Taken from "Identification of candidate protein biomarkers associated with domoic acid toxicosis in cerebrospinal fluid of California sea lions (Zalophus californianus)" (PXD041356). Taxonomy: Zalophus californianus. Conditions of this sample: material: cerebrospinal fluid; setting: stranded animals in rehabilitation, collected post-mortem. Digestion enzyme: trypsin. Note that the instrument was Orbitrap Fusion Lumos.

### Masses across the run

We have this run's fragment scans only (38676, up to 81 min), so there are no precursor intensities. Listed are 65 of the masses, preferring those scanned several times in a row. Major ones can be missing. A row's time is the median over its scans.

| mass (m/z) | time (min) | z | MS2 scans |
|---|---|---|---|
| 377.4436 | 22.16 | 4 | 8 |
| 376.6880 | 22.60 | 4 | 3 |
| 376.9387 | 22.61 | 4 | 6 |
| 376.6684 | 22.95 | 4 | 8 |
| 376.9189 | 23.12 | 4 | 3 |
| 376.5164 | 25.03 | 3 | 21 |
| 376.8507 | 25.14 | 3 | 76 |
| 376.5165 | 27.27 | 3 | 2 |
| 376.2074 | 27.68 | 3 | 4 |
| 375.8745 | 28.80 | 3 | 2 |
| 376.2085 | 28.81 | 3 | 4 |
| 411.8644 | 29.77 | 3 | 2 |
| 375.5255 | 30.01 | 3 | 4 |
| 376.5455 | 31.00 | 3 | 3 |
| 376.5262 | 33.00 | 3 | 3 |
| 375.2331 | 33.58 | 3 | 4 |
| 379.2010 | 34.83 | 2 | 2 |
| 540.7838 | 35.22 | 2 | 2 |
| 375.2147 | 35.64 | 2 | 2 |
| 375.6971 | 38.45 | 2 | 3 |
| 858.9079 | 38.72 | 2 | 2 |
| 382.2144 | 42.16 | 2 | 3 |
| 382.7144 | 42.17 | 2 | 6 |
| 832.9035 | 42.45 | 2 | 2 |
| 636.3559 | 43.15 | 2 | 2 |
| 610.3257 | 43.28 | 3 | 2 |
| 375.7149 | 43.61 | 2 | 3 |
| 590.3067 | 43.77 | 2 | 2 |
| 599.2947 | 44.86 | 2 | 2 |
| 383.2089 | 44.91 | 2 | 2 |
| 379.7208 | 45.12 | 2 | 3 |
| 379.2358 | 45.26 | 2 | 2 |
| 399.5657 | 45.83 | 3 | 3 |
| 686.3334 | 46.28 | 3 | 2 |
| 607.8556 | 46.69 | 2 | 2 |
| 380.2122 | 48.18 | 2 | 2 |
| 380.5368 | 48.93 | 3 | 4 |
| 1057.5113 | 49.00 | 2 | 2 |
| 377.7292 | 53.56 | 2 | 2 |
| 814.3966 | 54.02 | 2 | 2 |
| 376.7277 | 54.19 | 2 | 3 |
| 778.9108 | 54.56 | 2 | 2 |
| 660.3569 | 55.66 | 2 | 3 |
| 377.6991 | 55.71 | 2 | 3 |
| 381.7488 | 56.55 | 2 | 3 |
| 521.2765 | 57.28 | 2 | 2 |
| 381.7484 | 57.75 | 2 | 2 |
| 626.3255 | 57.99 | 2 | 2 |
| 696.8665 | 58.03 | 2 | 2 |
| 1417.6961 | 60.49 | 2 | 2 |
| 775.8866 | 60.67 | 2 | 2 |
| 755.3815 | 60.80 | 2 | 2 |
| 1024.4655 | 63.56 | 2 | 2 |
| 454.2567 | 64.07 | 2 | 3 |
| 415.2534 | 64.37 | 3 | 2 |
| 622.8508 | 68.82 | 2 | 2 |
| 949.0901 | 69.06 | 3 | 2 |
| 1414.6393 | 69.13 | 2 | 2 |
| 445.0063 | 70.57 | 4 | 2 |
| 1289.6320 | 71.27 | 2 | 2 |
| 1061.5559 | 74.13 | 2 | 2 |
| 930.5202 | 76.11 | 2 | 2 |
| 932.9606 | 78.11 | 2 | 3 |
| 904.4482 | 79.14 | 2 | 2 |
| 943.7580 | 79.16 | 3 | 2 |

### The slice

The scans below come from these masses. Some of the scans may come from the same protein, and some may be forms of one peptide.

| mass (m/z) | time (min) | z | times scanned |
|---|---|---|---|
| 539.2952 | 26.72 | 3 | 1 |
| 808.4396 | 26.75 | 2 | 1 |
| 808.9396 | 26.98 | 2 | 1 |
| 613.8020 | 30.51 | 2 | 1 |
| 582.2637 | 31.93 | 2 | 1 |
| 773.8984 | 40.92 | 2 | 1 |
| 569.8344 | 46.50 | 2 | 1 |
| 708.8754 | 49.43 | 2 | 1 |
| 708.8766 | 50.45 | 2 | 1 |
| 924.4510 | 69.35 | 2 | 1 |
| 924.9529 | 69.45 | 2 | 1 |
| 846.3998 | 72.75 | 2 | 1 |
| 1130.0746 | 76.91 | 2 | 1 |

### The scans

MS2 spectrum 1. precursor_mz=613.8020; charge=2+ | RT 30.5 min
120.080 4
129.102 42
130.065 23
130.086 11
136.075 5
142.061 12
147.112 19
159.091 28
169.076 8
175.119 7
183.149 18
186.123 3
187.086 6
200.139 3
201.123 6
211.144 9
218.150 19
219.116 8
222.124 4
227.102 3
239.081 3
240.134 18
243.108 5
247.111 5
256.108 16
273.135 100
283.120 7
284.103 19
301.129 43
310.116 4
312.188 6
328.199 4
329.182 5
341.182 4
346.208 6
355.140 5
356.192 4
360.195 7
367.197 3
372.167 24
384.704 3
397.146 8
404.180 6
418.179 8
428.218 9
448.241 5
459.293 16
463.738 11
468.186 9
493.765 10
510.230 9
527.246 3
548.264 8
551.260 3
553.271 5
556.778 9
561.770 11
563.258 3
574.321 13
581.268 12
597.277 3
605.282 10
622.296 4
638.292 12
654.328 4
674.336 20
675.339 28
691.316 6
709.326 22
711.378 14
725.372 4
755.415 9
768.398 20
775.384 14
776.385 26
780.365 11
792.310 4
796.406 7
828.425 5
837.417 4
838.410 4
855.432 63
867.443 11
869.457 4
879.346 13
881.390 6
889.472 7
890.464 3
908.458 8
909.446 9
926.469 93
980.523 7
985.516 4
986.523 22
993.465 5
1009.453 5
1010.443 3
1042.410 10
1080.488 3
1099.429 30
Proposed peptide: NWASGHDLQAK
Estimated probability: 99%
Peak annotations:
129.102 → y1-H2O
130.086 → y1-NH3
147.112 → y1
159.091 → W immonium
200.139 → y2-H2O
201.123 → y2-NH3
218.150 → y2
273.135 → a2
283.120 → b2-H2O
284.103 → b2-NH3
301.129 → b2
310.116 → int(GHD)
328.199 → y3-H2O
329.182 → y3-NH3
346.208 → y3
355.140 → b3-NH3
356.192 → y6++
372.167 → b3
384.704 → y7++
397.146 → int(SGHD)
428.218 → y8++
459.293 → y4
463.738 → y9++
548.264 → y10-NH3++
556.778 → y10++
574.321 → y5
605.282 → prec-NH3++
711.378 → y6
768.398 → y7
837.417 → y8-H2O
838.410 → y8-NH3
855.432 → y8
881.390 → b8
908.458 → y9-H2O
909.446 → y9-NH3
926.469 → y9
1009.453 → b9
1080.488 → b10

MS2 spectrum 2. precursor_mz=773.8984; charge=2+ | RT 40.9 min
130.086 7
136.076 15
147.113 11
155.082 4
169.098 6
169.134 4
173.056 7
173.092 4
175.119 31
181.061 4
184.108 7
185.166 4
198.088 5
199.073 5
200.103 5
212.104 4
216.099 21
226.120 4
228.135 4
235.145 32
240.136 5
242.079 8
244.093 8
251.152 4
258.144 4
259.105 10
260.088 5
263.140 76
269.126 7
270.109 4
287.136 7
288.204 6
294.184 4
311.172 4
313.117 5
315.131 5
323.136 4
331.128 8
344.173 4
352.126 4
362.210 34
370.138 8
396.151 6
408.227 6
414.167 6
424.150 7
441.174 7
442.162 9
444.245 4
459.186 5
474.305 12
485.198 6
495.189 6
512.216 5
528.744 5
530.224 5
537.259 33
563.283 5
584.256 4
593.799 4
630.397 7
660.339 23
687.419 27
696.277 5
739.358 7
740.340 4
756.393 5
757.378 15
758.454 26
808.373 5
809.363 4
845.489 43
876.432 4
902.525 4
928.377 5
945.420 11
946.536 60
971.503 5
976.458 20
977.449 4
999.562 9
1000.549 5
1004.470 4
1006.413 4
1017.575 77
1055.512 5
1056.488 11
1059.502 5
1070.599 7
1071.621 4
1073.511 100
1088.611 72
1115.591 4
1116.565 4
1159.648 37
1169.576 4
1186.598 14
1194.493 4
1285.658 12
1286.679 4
Proposed peptide: GDSQAAATSAGGVSVLR
Estimated probability: 99%
Peak annotations:
173.056 → b2
175.119 → y1
198.088 → int(SAG-H2O)
216.099 → int(SAG)
242.079 → b3-H2O
260.088 → b3
269.126 → int(SQA-H2O)
287.136 → int(SQA)
288.204 → y2
313.117 → int(DSQ-H2O)
331.128 → int(DSQ)
370.138 → b4-H2O
441.174 → b5-H2O
442.162 → b5-NH3
459.186 → b5
474.305 → y4
512.216 → b6-H2O
530.224 → b6
630.397 → y6
687.419 → y7
758.454 → y8
845.489 → y9
946.536 → y10
999.562 → y11-H2O
1000.549 → y11-NH3
1017.575 → y11
1070.599 → y12-H2O
1088.611 → y12
1159.648 → y13

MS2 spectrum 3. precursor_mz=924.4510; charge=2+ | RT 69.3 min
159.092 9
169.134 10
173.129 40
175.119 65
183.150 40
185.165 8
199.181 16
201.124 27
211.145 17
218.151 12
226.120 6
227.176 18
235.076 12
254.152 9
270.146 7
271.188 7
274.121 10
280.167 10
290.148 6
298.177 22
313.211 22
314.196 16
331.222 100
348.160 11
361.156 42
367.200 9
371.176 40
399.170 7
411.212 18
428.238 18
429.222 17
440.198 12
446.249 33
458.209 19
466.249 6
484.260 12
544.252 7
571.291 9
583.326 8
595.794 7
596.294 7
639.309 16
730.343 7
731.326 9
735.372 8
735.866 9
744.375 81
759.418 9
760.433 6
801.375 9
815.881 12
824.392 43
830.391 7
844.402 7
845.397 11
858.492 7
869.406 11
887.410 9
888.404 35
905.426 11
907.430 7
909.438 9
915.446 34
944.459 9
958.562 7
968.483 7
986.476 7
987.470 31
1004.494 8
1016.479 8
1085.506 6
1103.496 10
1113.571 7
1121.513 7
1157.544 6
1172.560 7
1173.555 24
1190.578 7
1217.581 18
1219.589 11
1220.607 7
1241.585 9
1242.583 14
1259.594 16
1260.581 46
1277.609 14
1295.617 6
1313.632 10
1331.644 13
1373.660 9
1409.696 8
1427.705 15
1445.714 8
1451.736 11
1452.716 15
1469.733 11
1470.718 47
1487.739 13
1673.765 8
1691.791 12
Proposed peptide: SLC[Carbamidomethyl]PISWVSAWDDRR
Estimated probability: 99%
Peak annotations:
159.092 → W immonium
173.129 → a2
175.119 → y1
183.150 → int(PI-CO)
201.124 → b2
211.145 → int(PI)
274.121 → int(LC[Carbamidomethyl])
280.167 → int(PIS-H2O)
298.177 → int(PIS)
313.211 → y2-H2O
314.196 → y2-NH3
331.222 → y2
361.156 → b3
371.176 → int(LC[Carbamidomethyl]P)
428.238 → y3-H2O
429.222 → y3-NH3
440.198 → b4-H2O
446.249 → y3
458.209 → b4
484.260 → int(LC[Carbamidomethyl]PI)
544.252 → y4-NH3
571.291 → b5
583.326 → int(PISWV)
595.794 → y9++
596.294 → y9++ 13C
639.309 → y10++
735.372 → y12-H2O++
735.866 → y12-NH3++
744.375 → y12++
815.881 → y13-NH3++
824.392 → y13++
844.402 → b7
887.410 → y7-H2O
888.404 → y7-NH3
905.426 → y7
915.446 → prec-H2O++
986.476 → y8-H2O
987.470 → y8-NH3
1004.494 → y8
1172.560 → y9-H2O
1173.555 → y9-NH3
1190.578 → y9
1259.594 → y10-H2O
1260.581 → y10-NH3
1277.609 → y10
1373.660 → y11-NH3
1469.733 → y12-H2O
1470.718 → y12-NH3
1487.739 → y12

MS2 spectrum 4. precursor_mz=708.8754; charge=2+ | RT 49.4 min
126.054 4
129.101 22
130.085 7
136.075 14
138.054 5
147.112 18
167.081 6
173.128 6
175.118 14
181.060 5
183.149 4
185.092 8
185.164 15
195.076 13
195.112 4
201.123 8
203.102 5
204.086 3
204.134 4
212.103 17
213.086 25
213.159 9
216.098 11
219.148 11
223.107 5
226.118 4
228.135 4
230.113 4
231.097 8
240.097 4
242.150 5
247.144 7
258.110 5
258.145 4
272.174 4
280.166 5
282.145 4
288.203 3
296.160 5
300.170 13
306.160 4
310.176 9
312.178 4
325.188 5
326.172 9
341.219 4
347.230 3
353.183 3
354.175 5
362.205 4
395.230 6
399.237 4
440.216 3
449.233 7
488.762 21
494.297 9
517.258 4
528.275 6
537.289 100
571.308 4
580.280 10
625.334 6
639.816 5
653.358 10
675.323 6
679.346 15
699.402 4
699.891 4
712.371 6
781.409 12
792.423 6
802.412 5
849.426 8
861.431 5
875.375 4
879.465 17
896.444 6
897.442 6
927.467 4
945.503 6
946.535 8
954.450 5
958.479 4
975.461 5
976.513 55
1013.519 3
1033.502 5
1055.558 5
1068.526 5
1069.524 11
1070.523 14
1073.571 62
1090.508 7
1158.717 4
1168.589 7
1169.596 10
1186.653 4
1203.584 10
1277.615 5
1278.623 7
Proposed peptide: ETLPPSIVMSSQK
Estimated probability: 99%
Peak annotations:
129.101 → y1-H2O
130.085 → y1-NH3
147.112 → y1
167.081 → int(PS-H2O)
173.128 → int(SI-CO)
185.092 → int(PS)
185.164 → int(IV-CO)
195.112 → int(PP)
201.123 → int(SI)
203.102 → a2
213.086 → b2-H2O
213.159 → int(IV)
216.098 → int(SQ)
231.097 → b2
258.145 → y2-NH3
282.145 → int(PPS)
326.172 → b3-H2O
362.205 → y3
395.230 → int(LPPS)
449.233 → y4
488.762 → y9++
494.297 → int(PPSIV)
528.275 → y10-H2O++
537.289 → y10++
580.280 → y5
679.346 → y6
792.423 → y7
879.465 → y8
976.513 → y9
1055.558 → b10
1073.571 → y10
1186.653 → y11

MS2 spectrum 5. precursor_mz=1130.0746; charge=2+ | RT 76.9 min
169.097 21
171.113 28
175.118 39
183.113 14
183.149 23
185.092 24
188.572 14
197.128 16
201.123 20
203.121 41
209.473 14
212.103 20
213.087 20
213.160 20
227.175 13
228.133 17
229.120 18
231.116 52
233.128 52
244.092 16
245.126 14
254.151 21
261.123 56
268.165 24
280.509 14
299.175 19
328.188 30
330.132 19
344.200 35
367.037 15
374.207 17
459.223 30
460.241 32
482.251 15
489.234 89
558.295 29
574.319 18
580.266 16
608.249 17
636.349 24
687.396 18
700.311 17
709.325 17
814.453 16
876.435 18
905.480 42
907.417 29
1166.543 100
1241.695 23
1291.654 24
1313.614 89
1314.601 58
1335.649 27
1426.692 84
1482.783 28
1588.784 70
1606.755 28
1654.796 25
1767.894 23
Proposed peptide: VMPYIDILFGNETEAATFAR with an M+1 precursor
Estimated probability: 90%
Peak annotations:
175.118 → y1
203.121 → a2
231.116 → b2
374.207 → int(PYI)
489.234 → int(PYID)
636.349 → y6
1166.543 → y11
1313.614 → y12
1426.692 → y13
1654.796 → y15
1767.894 → y16

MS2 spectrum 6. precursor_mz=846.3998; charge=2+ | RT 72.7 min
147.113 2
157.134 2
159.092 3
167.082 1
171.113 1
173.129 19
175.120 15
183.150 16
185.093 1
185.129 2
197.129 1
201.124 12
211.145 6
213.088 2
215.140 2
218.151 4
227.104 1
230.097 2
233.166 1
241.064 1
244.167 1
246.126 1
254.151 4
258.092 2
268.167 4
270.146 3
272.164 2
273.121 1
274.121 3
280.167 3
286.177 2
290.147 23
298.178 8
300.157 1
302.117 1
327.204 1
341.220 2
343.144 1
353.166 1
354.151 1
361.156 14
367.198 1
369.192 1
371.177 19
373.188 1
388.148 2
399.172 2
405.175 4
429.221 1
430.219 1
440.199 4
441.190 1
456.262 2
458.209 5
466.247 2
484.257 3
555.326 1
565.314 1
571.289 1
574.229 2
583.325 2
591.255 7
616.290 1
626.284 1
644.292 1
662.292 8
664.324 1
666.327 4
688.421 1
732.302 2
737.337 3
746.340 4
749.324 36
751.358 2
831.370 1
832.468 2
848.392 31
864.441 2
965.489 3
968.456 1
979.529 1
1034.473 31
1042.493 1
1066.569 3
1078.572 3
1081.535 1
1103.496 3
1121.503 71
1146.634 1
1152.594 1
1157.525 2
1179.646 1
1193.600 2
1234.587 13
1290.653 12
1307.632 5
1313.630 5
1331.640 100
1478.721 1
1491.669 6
Compared with scan 3, this peptide measures about 156.10 Da lighter. The peaks in common include scan 3's b2, b3, b4, b5 and y1. Shifted by that mass: that scan's y3 to 290.147 (y2 here), y7 to 749.324 (y6 here), y8 to 848.392 (y7 here), y9 to 1034.473 (y8 here), y10 to 1121.503 (y9 here).
Proposed peptide: SLC[Carbamidomethyl]PISWVSAWDDR
Estimated probability: 99%
Peak annotations:
159.092 → W immonium
173.129 → a2
175.120 → y1
183.150 → int(PI-CO)
201.124 → b2
211.145 → int(PI)
230.097 → int(C[Carbamidomethyl]P-CO)
246.126 → int(LC[Carbamidomethyl]-CO)
258.092 → int(C[Carbamidomethyl]P)
273.121 → y2-NH3
274.121 → int(LC[Carbamidomethyl])
280.167 → int(PIS-H2O)
290.147 → y2
298.178 → int(PIS)
302.117 → int(WD)
343.144 → b3-H2O
361.156 → b3
371.177 → int(LC[Carbamidomethyl]P)
373.188 → int(SWV)
388.148 → y3-NH3
405.175 → y3
440.199 → b4-H2O
458.209 → b4
484.257 → int(LC[Carbamidomethyl]PI)
571.289 → b5
574.229 → y4-NH3
583.325 → int(PISWV)
591.255 → y4
662.292 → y5
666.327 → y11++
732.302 → y6-NH3
737.337 → y12-H2O++
746.340 → y12++
749.324 → y6
831.370 → y7-NH3
848.392 → y7
1034.473 → y8
1103.496 → y9-H2O
1121.503 → y9
1234.587 → y10
1313.630 → y11-H2O
1331.640 → y11
1491.669 → y12

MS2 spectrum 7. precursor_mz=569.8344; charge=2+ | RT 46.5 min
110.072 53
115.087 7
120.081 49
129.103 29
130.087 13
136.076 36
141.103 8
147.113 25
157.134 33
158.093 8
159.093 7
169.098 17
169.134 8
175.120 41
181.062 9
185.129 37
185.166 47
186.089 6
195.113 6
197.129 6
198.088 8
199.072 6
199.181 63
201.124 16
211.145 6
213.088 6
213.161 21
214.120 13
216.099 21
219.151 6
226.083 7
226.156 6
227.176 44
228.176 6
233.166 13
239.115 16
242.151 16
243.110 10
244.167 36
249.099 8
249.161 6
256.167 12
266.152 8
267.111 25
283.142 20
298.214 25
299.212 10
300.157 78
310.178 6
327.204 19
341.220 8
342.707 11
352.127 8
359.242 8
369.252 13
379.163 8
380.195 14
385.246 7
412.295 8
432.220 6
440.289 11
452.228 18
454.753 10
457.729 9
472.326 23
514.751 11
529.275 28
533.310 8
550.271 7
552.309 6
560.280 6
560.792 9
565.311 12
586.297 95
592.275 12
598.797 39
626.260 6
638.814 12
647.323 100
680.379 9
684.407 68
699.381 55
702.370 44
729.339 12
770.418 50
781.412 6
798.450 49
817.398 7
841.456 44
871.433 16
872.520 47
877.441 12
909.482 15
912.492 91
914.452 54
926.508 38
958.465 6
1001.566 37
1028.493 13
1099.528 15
Proposed peptide: LLAAALGPAGER
Estimated probability: 99%
Peak annotations:
158.093 → y1-NH3
175.120 → y1
199.181 → a2
214.120 → int(AAA)
227.176 → b2
242.151 → int(ALG)
256.167 → int(LAA)
283.142 → int(GPAG)
298.214 → b3
327.204 → int(LAAA)
369.252 → b4
412.295 → a5
432.220 → y4
440.289 → b5
529.275 → y5
586.297 → y6
699.381 → y7
770.418 → y8
841.456 → y9
912.492 → y10
Apparently also in the isolation window: IADLPPANPDHIGGYR (3+), giving b2 185.129, b3 300.157, y4 452.228, y5 565.311, y6 702.370, y7 817.398, y8 914.452, y9 1028.493, y10 1099.528

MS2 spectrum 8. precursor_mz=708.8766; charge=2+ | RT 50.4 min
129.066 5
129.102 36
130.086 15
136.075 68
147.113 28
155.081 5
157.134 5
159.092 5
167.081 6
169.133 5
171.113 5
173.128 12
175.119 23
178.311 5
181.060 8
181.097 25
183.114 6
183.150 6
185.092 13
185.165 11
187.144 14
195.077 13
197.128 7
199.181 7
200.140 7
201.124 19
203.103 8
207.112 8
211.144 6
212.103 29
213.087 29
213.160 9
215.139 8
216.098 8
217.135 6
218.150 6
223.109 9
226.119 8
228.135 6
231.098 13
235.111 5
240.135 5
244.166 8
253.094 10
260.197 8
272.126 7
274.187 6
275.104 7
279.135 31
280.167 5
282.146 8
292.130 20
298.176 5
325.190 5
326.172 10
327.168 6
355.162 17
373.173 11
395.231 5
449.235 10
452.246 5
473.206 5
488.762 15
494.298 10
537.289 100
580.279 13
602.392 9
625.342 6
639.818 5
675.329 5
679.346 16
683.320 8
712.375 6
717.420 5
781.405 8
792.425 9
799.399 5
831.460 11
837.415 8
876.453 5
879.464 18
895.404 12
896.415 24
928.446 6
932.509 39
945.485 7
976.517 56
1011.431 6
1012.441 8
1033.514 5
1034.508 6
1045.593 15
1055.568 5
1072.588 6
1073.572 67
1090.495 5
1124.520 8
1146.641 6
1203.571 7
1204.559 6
The same precursor as scan 4. Recurring here: scan 4's y5, y6, y7, y8, y9, y9++, y10 and y10++.
Proposed peptide: ETLPPSIVMSSQK
Estimated probability: 99%
Peak annotations:
129.102 → y1-H2O
130.086 → y1-NH3
147.113 → y1
203.103 → a2
213.087 → b2-H2O
231.098 → b2
280.167 → int(PSI-H2O)
282.146 → int(PPS)
298.176 → int(PSI)
326.172 → b3-H2O
395.231 → int(LPPS)
449.235 → y4
488.762 → y9++
494.298 → int(PPSIV)
537.289 → y10++
580.279 → y5
625.342 → int(PPSIVM)
679.346 → y6
792.425 → y7
879.464 → y8
976.517 → y9
1055.568 → y10-H2O
1073.572 → y10
Apparently also in the isolation window: GDVTITNDGATILK (2+), giving y2 260.197, b3 272.126, b4 373.173, y6 602.392, y7 717.420, y8 831.460, y9 932.509, y10 1045.593, y11 1146.641

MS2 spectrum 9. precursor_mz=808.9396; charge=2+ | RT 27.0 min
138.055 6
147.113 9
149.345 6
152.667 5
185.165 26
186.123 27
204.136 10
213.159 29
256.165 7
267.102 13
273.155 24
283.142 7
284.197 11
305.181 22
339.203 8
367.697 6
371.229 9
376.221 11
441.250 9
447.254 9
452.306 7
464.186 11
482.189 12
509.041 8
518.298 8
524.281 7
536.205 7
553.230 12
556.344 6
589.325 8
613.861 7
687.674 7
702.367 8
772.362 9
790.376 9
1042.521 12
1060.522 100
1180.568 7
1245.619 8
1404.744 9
Proposed peptide: VLASGKPAESSAAAATGK with an M+1 precursor
Estimated probability: 99%
Peak annotations:
147.113 → y1
185.165 → a2
186.123 → y2-H2O
204.136 → y2
213.159 → b2
273.155 → int(SGK)
284.197 → b3
305.181 → y3
371.229 → b4
376.221 → y4
447.254 → y5
518.298 → y6
556.344 → b6
589.325 → y7
702.367 → y16++
1042.521 → y12-H2O
1060.522 → y12
1245.619 → y14

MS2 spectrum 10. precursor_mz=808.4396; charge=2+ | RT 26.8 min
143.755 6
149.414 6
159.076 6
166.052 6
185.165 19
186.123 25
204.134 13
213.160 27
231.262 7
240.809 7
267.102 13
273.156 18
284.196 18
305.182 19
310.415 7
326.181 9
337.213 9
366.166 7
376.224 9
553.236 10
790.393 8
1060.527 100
Proposed peptide: VLASGKPAESSAAAATGK
Estimated probability: 90%
Peak annotations:
159.076 → int(AS)
185.165 → a2
186.123 → y2-H2O
204.134 → y2
213.160 → b2
273.156 → int(SGK)
284.196 → b3
305.182 → y3
1060.527 → y12

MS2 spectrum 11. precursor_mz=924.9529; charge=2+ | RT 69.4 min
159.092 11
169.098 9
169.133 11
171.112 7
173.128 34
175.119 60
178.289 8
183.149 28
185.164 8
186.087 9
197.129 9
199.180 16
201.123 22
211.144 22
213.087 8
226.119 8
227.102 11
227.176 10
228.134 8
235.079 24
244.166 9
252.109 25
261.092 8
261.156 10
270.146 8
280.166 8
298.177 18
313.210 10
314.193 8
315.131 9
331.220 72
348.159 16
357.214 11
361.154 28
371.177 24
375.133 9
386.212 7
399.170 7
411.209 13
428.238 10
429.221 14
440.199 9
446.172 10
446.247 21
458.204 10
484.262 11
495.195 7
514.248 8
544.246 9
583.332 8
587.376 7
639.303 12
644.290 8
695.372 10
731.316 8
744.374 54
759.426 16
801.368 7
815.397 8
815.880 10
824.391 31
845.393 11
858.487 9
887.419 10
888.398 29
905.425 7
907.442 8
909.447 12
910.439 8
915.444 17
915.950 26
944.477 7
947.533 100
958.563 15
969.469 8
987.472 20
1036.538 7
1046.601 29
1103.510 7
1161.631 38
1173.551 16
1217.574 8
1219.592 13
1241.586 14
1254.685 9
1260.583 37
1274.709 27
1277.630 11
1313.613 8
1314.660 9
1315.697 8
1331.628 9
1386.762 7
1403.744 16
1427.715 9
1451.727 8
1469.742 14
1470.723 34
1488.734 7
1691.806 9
Proposed peptide: SLC[Carbamidomethyl]PISWVSAWDDRR with an M+1 precursor
Estimated probability: 99%
Peak annotations:
159.092 → W immonium
173.128 → a2
175.119 → y1
183.149 → int(PI-CO)
201.123 → b2
211.144 → int(PI)
280.166 → int(PIS-H2O)
298.177 → int(PIS)
313.210 → y2-H2O
314.193 → y2-NH3
331.220 → y2
361.154 → b3
371.177 → int(LC[Carbamidomethyl]P)
428.238 → y3-H2O
429.221 → y3-NH3
440.199 → b4-H2O
446.247 → y3
458.204 → b4
484.262 → int(LC[Carbamidomethyl]PI)
544.246 → y4-NH3
639.303 → y10++
744.374 → y12++
801.368 → y6-NH3
815.880 → y13-NH3++
824.391 → y13++
887.419 → y7-H2O
888.398 → y7-NH3
905.425 → y7
915.444 → prec-H2O++
915.950 → prec-H2O++ 13C
987.472 → y8-NH3
1173.551 → y9-NH3
1260.583 → y10-NH3
1470.723 → y12-NH3

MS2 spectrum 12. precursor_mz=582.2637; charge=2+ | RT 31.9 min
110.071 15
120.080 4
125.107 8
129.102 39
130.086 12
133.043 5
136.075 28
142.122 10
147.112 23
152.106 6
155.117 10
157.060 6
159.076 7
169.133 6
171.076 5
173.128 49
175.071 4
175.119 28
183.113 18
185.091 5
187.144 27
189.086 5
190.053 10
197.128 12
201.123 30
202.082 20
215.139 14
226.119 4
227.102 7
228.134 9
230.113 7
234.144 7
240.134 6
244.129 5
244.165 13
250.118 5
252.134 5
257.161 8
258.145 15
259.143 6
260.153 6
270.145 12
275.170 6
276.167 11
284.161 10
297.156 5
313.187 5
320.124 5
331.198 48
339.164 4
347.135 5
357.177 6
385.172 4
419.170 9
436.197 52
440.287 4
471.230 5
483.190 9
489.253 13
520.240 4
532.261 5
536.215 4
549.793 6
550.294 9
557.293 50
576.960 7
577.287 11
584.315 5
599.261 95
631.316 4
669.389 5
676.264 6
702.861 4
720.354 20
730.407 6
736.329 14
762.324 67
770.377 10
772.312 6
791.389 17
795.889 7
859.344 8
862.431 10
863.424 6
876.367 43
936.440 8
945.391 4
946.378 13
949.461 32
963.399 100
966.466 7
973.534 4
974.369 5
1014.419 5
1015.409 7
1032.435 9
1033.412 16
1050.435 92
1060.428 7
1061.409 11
Proposed peptide: LSSNYYC[Carbamidomethyl]TR
Estimated probability: 99%
Peak annotations:
133.043 → C(cam) immonium
136.075 → Y immonium
157.060 → int(SS-H2O)
173.128 → a2
175.071 → int(SS)
175.119 → y1
183.113 → b2-H2O
201.123 → b2
202.082 → int(SN)
259.143 → y2-NH3
270.145 → b3-H2O
276.167 → y2
385.172 → b4-NH3
419.170 → y3-NH3
436.197 → y3
599.261 → y4
762.324 → y5
859.344 → y6-NH3
876.367 → y6
945.391 → y7-H2O
946.378 → y7-NH3
963.399 → y7
1033.412 → y8-NH3
1050.435 → y8

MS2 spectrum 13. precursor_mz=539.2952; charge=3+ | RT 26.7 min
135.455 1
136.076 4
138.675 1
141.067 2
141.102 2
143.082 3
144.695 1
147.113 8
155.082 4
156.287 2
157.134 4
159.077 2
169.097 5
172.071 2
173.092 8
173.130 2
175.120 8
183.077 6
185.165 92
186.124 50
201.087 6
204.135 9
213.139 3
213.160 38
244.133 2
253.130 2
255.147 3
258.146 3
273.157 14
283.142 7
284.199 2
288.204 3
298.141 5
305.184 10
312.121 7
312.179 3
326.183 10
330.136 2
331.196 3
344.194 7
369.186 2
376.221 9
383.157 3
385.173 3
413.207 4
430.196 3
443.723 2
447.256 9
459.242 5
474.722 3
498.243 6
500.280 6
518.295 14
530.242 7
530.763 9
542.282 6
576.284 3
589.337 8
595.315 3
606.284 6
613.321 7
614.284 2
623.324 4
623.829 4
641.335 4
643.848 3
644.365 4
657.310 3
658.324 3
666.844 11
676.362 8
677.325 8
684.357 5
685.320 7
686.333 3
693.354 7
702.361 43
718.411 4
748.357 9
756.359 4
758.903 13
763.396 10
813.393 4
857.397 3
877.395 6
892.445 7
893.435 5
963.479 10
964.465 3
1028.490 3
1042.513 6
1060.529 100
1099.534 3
Same neutral mass as scan 10, at another charge and at about the same time. Shared peaks include that scan's b2, b3, y2, y3 and y12.
Proposed peptide: VLASGKPAESSAAAATGK
Estimated probability: 99%
Peak annotations:
141.067 → int(AS-H2O)
141.102 → int(PA-CO)
143.082 → int(AA)
147.113 → y1
155.082 → int(AT-H2O)
159.077 → int(AS)
169.097 → int(PA)
173.092 → int(AT)
183.077 → int(AE-H2O)
185.165 → a2
186.124 → y2-H2O
201.087 → int(AE)
204.135 → y2
213.160 → b2
255.147 → int(SGK-H2O)
273.157 → int(SGK)
284.199 → b3
298.141 → int(PAE)
305.184 → y3
344.194 → int(ASGK)
376.221 → y4
385.173 → int(PAES)
447.256 → y5
500.280 → y6-H2O
518.295 → y6
530.763 → y12++
589.337 → y7
623.324 → y14++
623.829 → y14++ 13C
658.324 → y15-NH3++
666.844 → y15++
676.362 → y8
693.354 → y16-H2O++
702.361 → y16++
758.903 → y17++
763.396 → y9
892.445 → y10
963.479 → y11
1042.513 → y12-H2O
1060.529 → y12

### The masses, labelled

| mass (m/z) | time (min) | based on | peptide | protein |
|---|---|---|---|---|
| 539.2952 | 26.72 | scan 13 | VLASGKPAESSAAAATGK | NDUFA7 |
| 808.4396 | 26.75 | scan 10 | VLASGKPAESSAAAATGK | NDUFA7 |
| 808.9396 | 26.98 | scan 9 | VLASGKPAESSAAAATGK with an M+1 precursor | NDUFA7 |
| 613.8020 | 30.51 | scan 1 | NWASGHDLQAK | NDUFA7 |
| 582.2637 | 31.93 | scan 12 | LSSNYYC[Carbamidomethyl]TR | NDUFA7 |
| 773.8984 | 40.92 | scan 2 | GDSQAAATSAGGVSVLR | KBTBD11 |
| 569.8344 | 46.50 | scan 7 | LLAAALGPAGER | KBTBD11 |
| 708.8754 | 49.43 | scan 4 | ETLPPSIVMSSQK | NDUFA7 |
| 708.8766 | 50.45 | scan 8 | ETLPPSIVMSSQK | NDUFA7 |
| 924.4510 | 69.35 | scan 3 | SLC[Carbamidomethyl]PISWVSAWDDRR | Cytochrome c oxidase subunit (A0A6J2ELN9) |
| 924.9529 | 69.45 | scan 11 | SLC[Carbamidomethyl]PISWVSAWDDRR with an M+1 precursor | Cytochrome c oxidase subunit (A0A6J2ELN9) |
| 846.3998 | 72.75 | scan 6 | SLC[Carbamidomethyl]PISWVSAWDDR | Cytochrome c oxidase subunit (A0A6J2ELN9) |
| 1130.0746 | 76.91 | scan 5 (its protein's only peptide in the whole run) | VMPYIDILFGNETEAATFAR with an M+1 precursor | ADK (rests on one peptide) |

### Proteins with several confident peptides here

- Scans 1, 4, 8, 9, 10, 12 and 13: 4 peptides of NADH dehydrogenase [ubiquinone] 1 alpha subcomplex subunit 7 (NDUFA7, A0A6J2CF68). These scans cover residues 13-23, 49-57 and 62-92 of its 113 residues.
- Scans 2 and 7: 2 peptides of Kelch repeat and BTB domain-containing protein 11 (KBTBD11, A0A6J2DGM4). These scans cover residues 372-383 and 588-604 of its 706 residues.
- Scans 3, 6 and 11: 2 peptides of Cytochrome c oxidase subunit (LOC113933690, A0A6J2ELN9). These scans cover residues 63-77 of its 86 residues.